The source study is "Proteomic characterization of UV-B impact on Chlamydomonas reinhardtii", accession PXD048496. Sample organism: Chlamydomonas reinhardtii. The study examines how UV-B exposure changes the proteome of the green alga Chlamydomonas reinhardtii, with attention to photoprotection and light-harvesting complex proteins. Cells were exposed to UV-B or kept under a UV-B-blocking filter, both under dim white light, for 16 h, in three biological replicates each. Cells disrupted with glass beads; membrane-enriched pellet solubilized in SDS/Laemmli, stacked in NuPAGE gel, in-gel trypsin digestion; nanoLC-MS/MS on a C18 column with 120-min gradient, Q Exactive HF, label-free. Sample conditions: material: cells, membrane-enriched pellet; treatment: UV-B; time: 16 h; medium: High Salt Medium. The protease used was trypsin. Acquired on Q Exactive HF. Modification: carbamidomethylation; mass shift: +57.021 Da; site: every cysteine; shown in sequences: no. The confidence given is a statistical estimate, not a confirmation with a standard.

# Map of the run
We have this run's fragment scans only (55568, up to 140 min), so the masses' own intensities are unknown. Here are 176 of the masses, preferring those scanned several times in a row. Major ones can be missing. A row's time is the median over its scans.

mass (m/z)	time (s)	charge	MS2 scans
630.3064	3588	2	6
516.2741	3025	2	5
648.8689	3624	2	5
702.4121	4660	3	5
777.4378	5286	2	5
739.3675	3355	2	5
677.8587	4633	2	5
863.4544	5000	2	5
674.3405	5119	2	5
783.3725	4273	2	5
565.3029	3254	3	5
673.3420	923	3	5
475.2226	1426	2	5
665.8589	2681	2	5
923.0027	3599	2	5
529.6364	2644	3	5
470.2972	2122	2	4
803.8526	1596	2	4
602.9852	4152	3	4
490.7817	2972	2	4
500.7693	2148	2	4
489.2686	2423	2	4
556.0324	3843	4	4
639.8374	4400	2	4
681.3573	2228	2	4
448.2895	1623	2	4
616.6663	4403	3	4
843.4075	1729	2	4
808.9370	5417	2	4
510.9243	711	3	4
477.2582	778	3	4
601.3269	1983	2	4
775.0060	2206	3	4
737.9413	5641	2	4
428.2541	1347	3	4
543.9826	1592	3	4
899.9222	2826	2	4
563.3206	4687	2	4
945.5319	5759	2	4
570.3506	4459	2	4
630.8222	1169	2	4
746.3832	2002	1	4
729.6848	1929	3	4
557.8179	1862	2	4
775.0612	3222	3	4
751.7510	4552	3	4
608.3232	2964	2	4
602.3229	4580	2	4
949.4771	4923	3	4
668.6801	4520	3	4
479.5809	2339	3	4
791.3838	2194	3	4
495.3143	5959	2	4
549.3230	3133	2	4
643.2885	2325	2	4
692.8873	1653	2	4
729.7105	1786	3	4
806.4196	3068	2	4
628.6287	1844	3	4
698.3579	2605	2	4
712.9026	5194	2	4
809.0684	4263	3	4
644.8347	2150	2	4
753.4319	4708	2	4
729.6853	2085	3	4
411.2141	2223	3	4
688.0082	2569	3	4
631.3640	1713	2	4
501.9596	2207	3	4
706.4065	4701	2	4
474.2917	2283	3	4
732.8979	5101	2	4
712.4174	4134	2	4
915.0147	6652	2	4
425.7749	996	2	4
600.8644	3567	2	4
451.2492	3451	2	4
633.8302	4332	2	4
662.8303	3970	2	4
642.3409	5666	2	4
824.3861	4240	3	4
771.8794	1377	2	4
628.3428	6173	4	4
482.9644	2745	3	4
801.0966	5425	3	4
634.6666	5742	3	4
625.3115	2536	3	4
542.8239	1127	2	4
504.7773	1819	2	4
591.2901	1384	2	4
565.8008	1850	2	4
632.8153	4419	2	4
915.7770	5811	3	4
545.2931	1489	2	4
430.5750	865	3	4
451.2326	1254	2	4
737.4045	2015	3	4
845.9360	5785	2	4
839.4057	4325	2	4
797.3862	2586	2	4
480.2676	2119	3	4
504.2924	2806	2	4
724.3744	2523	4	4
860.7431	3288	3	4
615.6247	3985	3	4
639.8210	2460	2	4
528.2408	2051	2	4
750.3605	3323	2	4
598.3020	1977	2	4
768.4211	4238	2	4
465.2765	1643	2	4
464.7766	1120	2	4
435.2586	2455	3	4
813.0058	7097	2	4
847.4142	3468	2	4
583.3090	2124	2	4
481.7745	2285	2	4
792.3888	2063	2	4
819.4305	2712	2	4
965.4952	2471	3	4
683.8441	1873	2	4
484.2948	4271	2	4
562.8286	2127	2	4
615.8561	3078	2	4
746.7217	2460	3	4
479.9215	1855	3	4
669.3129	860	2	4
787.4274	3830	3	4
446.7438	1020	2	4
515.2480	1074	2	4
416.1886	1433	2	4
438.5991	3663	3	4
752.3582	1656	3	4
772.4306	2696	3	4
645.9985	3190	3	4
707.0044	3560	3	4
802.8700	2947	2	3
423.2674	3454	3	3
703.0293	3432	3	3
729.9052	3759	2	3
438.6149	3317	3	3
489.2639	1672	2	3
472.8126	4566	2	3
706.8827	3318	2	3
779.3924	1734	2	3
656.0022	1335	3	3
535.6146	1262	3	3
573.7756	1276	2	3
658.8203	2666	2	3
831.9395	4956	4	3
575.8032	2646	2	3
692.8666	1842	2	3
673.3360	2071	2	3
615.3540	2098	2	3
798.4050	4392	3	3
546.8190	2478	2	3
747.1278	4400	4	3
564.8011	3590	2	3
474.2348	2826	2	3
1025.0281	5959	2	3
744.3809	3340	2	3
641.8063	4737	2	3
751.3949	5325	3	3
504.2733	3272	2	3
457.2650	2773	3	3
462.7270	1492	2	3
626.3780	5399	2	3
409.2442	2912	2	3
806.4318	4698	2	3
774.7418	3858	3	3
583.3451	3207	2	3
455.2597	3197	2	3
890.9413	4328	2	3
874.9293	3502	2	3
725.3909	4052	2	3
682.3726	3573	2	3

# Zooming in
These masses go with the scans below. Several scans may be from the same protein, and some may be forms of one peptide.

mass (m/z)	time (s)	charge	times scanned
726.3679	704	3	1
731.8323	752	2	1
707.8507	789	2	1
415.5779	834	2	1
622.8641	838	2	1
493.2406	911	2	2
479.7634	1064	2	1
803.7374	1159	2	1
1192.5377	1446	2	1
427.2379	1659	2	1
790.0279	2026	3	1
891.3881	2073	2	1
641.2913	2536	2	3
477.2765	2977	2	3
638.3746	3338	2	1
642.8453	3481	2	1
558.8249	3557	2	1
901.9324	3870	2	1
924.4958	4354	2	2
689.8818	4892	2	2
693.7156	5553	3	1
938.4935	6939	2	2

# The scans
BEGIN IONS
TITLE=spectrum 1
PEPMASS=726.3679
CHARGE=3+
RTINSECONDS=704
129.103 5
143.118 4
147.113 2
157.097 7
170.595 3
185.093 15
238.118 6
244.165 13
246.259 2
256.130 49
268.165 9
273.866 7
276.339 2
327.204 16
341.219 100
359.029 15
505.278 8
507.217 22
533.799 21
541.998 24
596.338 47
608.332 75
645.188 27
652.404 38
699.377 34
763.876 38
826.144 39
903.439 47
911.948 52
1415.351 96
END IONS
Putative peptide: SPAVAANEEAGKAQEQPSAPPK (fairly high, 90%)
Peak annotations:
y1 147.11
y2 244.17
y3 341.22
y6 596.34
y18^2 911.95
b2 185.09
b3 256.13
y1-18 129.10
y18-17^2 903.44
b3-18 238.12
a2 157.10
int. PAV 268.17

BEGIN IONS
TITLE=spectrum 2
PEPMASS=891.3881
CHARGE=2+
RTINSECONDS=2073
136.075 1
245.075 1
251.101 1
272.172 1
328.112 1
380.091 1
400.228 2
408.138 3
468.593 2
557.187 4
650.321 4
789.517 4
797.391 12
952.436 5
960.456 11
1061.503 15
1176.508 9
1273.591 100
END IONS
Putative peptide: YDETPDTYFYSQPR (high, 99%)
Peak annotations:
y2 272.17
y3 400.23
y5 650.32
y6 797.39
y7 960.46
y8 1061.50
y10 1273.59
b3 408.14
a2 251.10
int. DE 245.08
immonium Y 136.08

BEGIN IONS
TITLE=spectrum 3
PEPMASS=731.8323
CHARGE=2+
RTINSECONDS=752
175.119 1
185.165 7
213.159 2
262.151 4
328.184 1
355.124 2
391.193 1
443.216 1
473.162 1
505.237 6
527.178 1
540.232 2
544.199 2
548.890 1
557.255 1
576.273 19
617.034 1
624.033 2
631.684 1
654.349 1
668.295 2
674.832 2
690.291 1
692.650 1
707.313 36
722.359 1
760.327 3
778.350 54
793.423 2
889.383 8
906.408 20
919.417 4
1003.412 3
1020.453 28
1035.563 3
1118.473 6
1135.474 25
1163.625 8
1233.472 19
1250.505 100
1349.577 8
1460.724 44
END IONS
Putative peptide: LVDDNQAMANESR (high, 99%)
Peak annotations:
y1 175.12
y2 262.15
y3 391.19
y4 505.24
y5 576.27
y6 707.31
y7 778.35
y8 906.41
y9 1020.45
y10 1135.47
y11 1250.51
y12 1349.58
b2 213.16
b3 328.18
b4 443.22
b5 557.26
y6-17 690.29
y8-17 889.38
y11-17 1233.47
b5-17 540.23
a2 185.17
int. DDNQ 473.16

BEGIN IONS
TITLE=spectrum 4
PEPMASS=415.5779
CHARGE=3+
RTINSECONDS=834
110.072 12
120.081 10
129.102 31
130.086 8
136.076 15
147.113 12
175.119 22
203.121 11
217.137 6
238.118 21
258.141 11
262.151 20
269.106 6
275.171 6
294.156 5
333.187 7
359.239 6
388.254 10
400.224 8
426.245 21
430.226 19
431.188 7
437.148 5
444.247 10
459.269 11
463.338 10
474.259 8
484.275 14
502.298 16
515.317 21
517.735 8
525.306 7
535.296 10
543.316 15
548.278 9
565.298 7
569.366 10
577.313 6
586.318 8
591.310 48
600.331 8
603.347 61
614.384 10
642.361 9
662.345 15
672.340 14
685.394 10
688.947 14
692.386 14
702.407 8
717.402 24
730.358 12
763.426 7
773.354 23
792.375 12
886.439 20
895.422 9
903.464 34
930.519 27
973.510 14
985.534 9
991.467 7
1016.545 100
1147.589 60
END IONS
Putative peptide: VSKDLVTNLQK (high, 99%)
Peak annotations:
y1 147.11
y2 275.17
y3 388.25
y4 502.30
y5 603.35
y6 702.41
y8 930.52
b4 430.23
b5 543.32
y1-18 129.10
y1-17 130.09
y2-17 258.14
y5-17 586.32
y6-17 685.39
b5-18 525.31
a5 515.32
int. SKDL 444.25

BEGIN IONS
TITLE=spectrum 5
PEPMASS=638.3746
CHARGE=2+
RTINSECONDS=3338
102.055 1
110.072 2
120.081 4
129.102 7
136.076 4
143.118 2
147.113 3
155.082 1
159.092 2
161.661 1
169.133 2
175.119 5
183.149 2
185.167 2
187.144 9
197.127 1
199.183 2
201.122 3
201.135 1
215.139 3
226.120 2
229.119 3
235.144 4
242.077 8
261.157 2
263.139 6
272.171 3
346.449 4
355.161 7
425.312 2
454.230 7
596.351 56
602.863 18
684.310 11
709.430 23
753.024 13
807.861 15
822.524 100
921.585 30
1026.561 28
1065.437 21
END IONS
Putative peptide: LDPGALAGPPLVR (fairly high, 90%)
Peak annotations:
y1 175.12
y7 709.43
y8 822.52
b2 229.12
b5 454.23
a2 201.12
int. PGA 226.12

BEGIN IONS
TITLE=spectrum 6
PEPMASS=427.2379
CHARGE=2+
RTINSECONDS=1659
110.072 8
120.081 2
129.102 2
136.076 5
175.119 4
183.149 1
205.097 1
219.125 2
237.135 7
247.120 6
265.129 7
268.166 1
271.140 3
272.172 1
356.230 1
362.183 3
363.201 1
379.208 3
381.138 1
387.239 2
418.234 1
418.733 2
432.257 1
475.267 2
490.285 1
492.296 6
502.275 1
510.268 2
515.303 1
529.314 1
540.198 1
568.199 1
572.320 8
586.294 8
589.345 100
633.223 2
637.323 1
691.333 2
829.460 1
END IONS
Putative peptide: [Formyl]-VHPLGFR (fairly high, 85%); else none of these (very low, 15%)
Peak annotations:
y1 175.12
y3 379.21
y4 492.30
y5 589.35
b2 265.13
b3 362.18
b4 475.27
y5-17 572.32
b2-18 247.12
a2 237.14
parent-18^2 418.23
int. GF 205.10
int. PLG 268.17
immonium H 110.07
immonium F 120.08

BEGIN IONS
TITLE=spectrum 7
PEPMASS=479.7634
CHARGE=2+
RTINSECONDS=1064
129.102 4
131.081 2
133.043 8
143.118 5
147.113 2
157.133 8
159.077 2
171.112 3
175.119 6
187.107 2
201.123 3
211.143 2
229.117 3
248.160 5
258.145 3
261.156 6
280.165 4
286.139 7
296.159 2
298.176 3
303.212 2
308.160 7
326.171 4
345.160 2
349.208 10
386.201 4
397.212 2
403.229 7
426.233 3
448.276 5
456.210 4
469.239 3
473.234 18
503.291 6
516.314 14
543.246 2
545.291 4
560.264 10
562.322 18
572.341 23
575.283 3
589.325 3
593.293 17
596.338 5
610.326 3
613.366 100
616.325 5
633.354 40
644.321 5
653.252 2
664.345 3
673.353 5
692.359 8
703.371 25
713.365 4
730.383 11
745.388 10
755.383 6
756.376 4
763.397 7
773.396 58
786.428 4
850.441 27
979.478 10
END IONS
Putative peptide: [Gln->pyro-Glu]-QTIANVTTK (high, 99%)
Peak annotations:
y1 147.11
y2 248.16
y3 349.21
y4 448.28
y5 562.32
y6 633.35
b3 326.17
b4 397.21
b6 610.33
y1-18 129.10
y5-17 545.29
y6-17 616.33
b3-18 308.16
b6-17 593.29
a3 298.18
int. ANVT 386.20
Probable co-eluting peptide: ALCPIVER (2+, m/z 479.26): y1 175.12, b3 345.16, y3 403.23, y4 516.31, y5 613.37, y6 773.40

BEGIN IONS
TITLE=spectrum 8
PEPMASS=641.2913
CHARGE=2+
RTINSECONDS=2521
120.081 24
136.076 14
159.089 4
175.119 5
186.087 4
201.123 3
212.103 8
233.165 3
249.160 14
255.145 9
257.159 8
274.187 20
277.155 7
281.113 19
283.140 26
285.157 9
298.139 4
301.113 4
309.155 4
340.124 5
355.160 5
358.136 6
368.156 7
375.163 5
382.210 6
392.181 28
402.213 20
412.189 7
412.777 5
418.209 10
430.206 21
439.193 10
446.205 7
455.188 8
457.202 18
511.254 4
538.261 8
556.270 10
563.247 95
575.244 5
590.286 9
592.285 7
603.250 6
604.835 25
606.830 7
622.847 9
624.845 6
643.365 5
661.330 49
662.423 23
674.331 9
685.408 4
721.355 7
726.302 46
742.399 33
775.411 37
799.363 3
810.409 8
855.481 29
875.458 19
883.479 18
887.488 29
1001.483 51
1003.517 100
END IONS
Putative peptide: GDAGGVVYPGGAFD (fairly high, 90%)
Peak annotations:
y2 281.11
y6 563.25
y7 726.30
b4 301.11
b5 358.14
b6 457.20
b7 556.27
b12 1001.48
b5-18 340.12
b6-18 439.19
b7-18 538.26
int. AGG 186.09
int. PGG 212.10
int. PGGA 283.14
int. AGGV 285.16
int. YPGG 375.16
int. PGGAF 430.21
immonium F 120.08
immonium Y 136.08

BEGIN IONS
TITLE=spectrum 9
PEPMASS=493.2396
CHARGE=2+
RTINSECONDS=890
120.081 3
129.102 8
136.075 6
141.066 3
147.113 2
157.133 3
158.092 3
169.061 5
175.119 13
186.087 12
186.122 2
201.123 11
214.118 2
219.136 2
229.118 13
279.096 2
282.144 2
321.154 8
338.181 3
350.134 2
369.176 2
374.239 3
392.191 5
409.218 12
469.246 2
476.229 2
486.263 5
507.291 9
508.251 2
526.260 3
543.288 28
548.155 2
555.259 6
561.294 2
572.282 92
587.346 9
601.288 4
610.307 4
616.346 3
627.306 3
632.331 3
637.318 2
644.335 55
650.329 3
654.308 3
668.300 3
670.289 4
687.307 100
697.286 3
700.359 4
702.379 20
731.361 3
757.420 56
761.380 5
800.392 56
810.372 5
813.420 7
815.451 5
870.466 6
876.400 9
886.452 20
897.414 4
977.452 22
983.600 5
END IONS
Putative peptide: ANIDYAYR (high, 99%)
Peak annotations:
y1 175.12
y2 338.18
y3 409.22
y4 572.28
y5 687.31
y6 800.39
b2 186.09
y2-17 321.15
y3-17 392.19
y4-17 555.26
y5-17 670.29
y7-17 897.41
b2-17 169.06
b3-17 282.14
a2 158.09
int. DY 279.10
int. DYA 350.13
immonium Y 136.08
Probable co-eluting peptide: VEITGPVDR (2+, m/z 493.27): b2 229.12, y4 486.26, y5 543.29, y6 644.34, y7 757.42

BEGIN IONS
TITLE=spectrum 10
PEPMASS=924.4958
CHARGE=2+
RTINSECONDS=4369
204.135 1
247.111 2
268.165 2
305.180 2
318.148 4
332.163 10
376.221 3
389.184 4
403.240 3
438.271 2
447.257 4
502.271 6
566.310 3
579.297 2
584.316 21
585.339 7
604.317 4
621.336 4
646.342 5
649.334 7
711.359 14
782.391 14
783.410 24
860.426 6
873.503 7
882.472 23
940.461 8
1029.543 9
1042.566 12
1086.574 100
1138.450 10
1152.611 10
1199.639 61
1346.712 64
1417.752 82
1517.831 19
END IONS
Putative peptide: LAM[Oxidation]VAFLGFVAQHAATGK (high, 99%)
Peak annotations:
y2 204.14
y3 305.18
y4 376.22
y5 447.26
y6 584.32
y8 783.41
y9 882.47
y10 1029.54
y11 1086.57
y12 1199.64
y13 1346.71
y14 1417.75
b3 332.16
b5 502.27
b6 649.33
y6-18 566.31
b3-64 268.17
b5-64 438.27
b6-64 585.34
int. M[Oxidation]V 247.11
int. AM[Oxidation]V 318.15
int. AM[Oxidation]VA 389.18

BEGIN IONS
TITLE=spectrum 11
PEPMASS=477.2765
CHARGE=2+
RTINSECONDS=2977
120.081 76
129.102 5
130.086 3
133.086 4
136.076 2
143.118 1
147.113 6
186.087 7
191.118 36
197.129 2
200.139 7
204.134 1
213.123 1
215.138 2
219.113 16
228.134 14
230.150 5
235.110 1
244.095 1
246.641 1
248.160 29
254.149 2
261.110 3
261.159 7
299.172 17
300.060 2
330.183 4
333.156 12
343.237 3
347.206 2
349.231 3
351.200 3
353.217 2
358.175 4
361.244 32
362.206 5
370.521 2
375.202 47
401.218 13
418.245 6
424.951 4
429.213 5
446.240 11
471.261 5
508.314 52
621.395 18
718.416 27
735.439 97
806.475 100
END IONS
Putative peptide: FANLFLTK (high, 99%)
Peak annotations:
y1 147.11
y2 248.16
y3 361.24
y4 508.31
y5 621.40
y6 735.44
y7 806.48
b2 219.11
b3 333.16
b4 446.24
y1-18 129.10
y1-17 130.09
y2-18 230.15
y3-18 343.24
y6-17 718.42
b4-17 429.21
a2 191.12
a4 418.25
int. AN 186.09
int. LT-18 197.13
int. NL-28 200.14
int. LT 215.14
int. NL 228.13
int. LF 261.16
int. ANL 299.17
int. FLT 362.21
int. NLF 375.20
immonium F 120.08

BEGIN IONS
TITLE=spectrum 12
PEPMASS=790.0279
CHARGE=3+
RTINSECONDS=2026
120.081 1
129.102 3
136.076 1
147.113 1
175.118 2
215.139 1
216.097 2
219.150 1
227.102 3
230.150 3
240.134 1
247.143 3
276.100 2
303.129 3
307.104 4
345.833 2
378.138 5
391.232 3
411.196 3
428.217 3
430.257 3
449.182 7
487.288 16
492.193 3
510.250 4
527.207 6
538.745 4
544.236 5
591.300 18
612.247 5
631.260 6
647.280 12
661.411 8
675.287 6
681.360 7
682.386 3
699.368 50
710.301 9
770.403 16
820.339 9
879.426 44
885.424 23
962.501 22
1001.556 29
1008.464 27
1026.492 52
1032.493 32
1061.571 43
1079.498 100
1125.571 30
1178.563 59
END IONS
Putative peptide: NASM[Oxidation]QVSDNLNVAEGENSTMLK (fairly high, 90%)
Peak annotations:
y1 147.11
y3 391.23
y8 879.43
y9 1008.46
y10 1079.50
y11 1178.56
b6 647.28
y1-18 129.10
int. NST 303.13

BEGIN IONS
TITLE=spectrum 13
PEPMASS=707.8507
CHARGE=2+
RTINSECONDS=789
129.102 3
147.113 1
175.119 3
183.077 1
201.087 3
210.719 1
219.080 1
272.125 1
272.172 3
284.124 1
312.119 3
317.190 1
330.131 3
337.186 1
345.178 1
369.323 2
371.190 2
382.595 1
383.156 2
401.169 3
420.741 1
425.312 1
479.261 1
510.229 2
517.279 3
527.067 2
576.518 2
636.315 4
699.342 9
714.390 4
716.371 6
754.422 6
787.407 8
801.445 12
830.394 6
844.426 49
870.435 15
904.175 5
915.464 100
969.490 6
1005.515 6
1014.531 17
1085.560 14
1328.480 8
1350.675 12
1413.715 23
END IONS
Putative peptide: EAEAVAGAQAAEAAR (high, 99%)
Peak annotations:
y1 175.12
y3 317.19
y5 517.28
y7 716.37
y8 787.41
y9 844.43
y10 915.46
y11 1014.53
y12 1085.56
b2 201.09
b3 330.13
b4 401.17
b8 699.34
b2-18 183.08
b3-18 312.12
b4-18 383.16
int. AEA 272.13
int. AEAV 371.19

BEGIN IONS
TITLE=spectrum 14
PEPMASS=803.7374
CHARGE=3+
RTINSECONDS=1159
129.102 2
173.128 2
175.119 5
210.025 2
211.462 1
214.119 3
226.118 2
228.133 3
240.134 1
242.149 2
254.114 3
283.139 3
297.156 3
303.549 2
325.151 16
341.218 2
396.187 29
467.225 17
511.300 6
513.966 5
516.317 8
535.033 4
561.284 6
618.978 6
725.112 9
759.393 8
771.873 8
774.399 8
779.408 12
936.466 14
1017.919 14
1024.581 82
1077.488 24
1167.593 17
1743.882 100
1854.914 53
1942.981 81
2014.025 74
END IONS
Putative peptide: [Gln->pyro-Glu]-QAAAAAAQGEGSSSSKPKPADILDR (fairly high, 90%)
Peak annotations:
y1 175.12
y4 516.32
y9 1024.58
y15^2 779.41
y17 1743.88
y18^2 936.47
y19 1942.98
y20 2014.03
b3 254.11
b4 325.15
b5 396.19
b6 467.23
y18-17 1854.91
a3 226.12
a4 297.16
int. AAA 214.12

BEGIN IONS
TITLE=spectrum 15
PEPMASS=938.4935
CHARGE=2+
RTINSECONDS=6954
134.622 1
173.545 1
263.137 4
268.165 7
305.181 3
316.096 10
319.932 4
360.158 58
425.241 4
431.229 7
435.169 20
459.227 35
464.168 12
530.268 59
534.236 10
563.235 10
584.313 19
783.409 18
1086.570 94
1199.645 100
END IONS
Putative peptide: [Formyl]-LAM[Oxidation]VAFLGFVAQHAATGK (low, 40%); else none of these (low, 60%)
Peak annotations:
y3 305.18
y6 584.31
y8 783.41
y11 1086.57
y12 1199.65
b3 360.16
b4 459.23
b5 530.27
a4 431.23

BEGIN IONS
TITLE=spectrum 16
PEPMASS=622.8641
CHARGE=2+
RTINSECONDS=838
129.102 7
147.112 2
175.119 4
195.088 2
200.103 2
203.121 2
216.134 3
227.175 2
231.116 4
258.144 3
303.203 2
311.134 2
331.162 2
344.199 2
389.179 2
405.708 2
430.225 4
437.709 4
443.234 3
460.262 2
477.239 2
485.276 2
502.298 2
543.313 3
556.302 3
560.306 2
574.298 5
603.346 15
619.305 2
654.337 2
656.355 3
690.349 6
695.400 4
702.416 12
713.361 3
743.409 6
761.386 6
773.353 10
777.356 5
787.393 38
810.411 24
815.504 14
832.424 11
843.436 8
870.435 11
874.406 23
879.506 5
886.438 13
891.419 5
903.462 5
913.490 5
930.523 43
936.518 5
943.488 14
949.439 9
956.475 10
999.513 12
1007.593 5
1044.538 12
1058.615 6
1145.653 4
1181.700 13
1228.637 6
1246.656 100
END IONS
The same neutral mass as scan 4, in a different charge state and at about the same time. Shared peaks include scan 4's b4, b5, y1, y4, y5, y6 and y8.
Putative peptide: VSKDLVTNLQK (high, 99%)
Peak annotations:
y1 147.11
y4 502.30
y5 603.35
y6 702.42
y7 815.50
y8 930.52
y9 1058.62
y10 1145.65
b4 430.23
b5 543.31
y1-18 129.10
y2-17 258.14
y4-17 485.28
y8-17 913.49
int. SKD 331.16

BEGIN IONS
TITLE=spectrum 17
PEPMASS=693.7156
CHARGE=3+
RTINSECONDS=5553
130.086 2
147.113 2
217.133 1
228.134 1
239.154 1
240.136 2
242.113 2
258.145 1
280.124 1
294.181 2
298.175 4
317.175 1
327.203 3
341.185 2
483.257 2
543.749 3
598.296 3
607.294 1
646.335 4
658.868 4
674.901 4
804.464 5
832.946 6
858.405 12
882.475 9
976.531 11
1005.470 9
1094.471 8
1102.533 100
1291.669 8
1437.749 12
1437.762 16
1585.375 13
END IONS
Putative peptide: TTLVNLFSNLEKESALATK (fairly high, 90%)
Peak annotations:
y1 147.11
y9 976.53
y13 1437.76
y15^2 832.95
y16^2 882.48
y1-17 130.09
b3-18 298.18

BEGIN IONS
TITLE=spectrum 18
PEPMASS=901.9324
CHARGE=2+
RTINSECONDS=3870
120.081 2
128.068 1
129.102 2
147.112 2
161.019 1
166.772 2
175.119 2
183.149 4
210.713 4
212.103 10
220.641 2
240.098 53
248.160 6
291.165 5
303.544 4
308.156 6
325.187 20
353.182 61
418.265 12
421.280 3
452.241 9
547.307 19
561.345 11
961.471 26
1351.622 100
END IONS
Putative peptide: [Formyl]-NPLVNNDFENAEGLTK (very low, 35%); else none of these (medium, 65%)
Peak annotations:
y1 147.11
y2 248.16
y4 418.27
y5 547.31
y12 1351.62
b2 240.10
b3 353.18
y1-18 129.10
a2 212.10
a3 325.19
immonium F 120.08

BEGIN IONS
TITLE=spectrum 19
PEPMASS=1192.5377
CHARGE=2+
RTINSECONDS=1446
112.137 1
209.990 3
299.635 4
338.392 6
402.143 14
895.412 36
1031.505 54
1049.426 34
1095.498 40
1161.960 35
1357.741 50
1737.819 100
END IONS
Putative peptide: NASM[Oxidation]QVSDNLNVAEGENSTM[Oxidation]LK (low, 60%); else none of these (low, 40%)
Peak annotations:
y8 895.41
y10 1095.50
y16 1737.82
y10-64 1031.51
b4-18 402.14

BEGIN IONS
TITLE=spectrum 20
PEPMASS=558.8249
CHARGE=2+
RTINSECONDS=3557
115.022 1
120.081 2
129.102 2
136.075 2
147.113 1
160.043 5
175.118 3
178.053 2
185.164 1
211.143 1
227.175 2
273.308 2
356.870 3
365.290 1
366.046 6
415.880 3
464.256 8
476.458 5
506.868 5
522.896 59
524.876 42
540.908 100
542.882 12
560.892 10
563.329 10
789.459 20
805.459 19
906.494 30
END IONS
Putative peptide: LPTELVAAFR (high, 99%)
Peak annotations:
y1 175.12
y4 464.26
y5 563.33
y7 805.46
y8 906.49
b2 211.14
immonium F 120.08

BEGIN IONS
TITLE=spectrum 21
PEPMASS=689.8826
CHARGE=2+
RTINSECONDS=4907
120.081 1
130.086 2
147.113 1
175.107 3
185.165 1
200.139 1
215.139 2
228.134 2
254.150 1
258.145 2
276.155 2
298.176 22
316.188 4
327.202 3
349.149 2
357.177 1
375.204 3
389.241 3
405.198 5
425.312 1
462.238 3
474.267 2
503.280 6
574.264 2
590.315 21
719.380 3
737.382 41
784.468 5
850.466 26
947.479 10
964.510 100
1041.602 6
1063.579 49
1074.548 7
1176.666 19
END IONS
Compared with scan 17, the neutral mass is about 700.37 Da lighter. The peaks in common include that scan's y1. Shifted by that mass: scan 17's y9 to 276.16 (y2 here), y13 to 737.38 (y6 here).
Putative peptide: TTLVNLFSNLEK (high, 99%)
Peak annotations:
y1 147.11
y2 276.16
y3 389.24
y4 503.28
y5 590.32
y6 737.38
y7 850.47
y8 964.51
y9 1063.58
y10 1176.67
b3 316.19
y1-17 130.09
y2-18 258.15
y6-18 719.38
y8-17 947.48
b3-18 298.18
a2 175.11
int. NL-28 200.14
int. TL 215.14
int. NL 228.13
int. LVN 327.20
int. FSN 349.15
int. NLE 357.18
int. NLF 375.20
int. NLFS 462.24
immonium F 120.08

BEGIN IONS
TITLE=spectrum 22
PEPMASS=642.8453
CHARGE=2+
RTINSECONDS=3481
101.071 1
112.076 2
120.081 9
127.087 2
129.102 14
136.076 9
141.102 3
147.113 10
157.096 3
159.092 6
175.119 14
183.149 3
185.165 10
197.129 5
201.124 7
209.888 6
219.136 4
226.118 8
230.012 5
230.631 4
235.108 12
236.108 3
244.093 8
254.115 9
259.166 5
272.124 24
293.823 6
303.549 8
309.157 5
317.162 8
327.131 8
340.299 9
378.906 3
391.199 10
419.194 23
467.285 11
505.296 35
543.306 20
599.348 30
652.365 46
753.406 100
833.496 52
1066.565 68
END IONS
Putative peptide: K[Formyl]DFITFGTLSK (low, 60%); else [Formyl]-KDFITFGTLSK (very low, 25%)
Too few site-determining ions to place the modification firmly.
Peak annotations (top candidate):
y1 147.11
y5 505.30
y6 652.37
y7 753.41
b2 272.12
b3 419.19
b5^2 317.16
b2-18 254.12
a1 129.10
a3 391.20
int. LS 201.12
immonium F 120.08

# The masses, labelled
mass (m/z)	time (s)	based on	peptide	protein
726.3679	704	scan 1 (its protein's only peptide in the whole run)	SPAVAANEEAGKAQEQPSAPPK	Mitochondrial carrier protein (A0A2K3DPZ8) (rests on one peptide)
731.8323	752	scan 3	LVDDNQAMANESR	rps3
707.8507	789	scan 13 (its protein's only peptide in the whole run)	EAEAVAGAQAAEAAR	Uncharacterized protein (A0A2K3D3B3) (rests on one peptide)
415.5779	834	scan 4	VSKDLVTNLQK	rps3
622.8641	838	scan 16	VSKDLVTNLQK	rps3
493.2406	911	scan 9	ANIDYAYR	rps3
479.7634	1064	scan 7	[Gln->pyro-Glu]-QTIANVTTK	rps3
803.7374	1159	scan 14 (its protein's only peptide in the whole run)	[Gln->pyro-Glu]-QAAAAAAQGEGSSSSKPKPADILDR	Cytochrome P450 (A0A2K3DRX5) (rests on one peptide)
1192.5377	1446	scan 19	NASM[Oxidation]QVSDNLNVAEGENSTM[Oxidation]LK (uncertain)	rps3, if the peptide is right
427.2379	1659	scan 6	[Formyl]-VHPLGFR	rps3
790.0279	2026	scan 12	NASM[Oxidation]QVSDNLNVAEGENSTMLK	rps3
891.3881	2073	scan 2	YDETPDTYFYSQPR	Methyltransferase type 11 domain-containing protein (A0A2K3DPB0)
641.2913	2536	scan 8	GDAGGVVYPGGAFD	Lhca1
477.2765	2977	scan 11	FANLFLTK	rps3
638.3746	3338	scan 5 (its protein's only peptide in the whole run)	LDPGALAGPPLVR	Protein DETOXIFICATION (A0A2K3DAT9) (rests on one peptide)
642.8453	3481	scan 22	K[Formyl]DFITFGTLSK (site uncertain)	rps3
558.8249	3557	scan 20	LPTELVAAFR	Hflx-type G domain-containing protein (A0A2K3CTV7)
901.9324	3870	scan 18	[Formyl]-NPLVNNDFENAEGLTK (only a guess)	rps3, if the peptide is right
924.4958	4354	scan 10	LAM[Oxidation]VAFLGFVAQHAATGK	Lhca1
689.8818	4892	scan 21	TTLVNLFSNLEK	rps3
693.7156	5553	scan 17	TTLVNLFSNLEKESALATK	rps3
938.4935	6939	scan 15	[Formyl]-LAM[Oxidation]VAFLGFVAQHAATGK (only a guess)	Lhca1, if the peptide is right

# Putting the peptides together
- Scans 3, 4, 6, 7, 9, 11, 12, 16, 17, 21 and 22: 10 peptides of Small ribosomal subunit protein uS3c (rps3, Q08365). These scans cover residues 5-11, 43-61, 111-121, 135-156, 290-297, 381-391, 417-425, 466-478 and 683-690 of its 712 residues. Scans 18 and 19 may belong here too.
- Scans 8 and 10: 2 peptides of Chlorophyll a-b binding protein, chloroplastic (Lhca1, Q05093). These scans cover residues 146-159 and 183-200 of its 228 residues. Scan 15 may belong here too.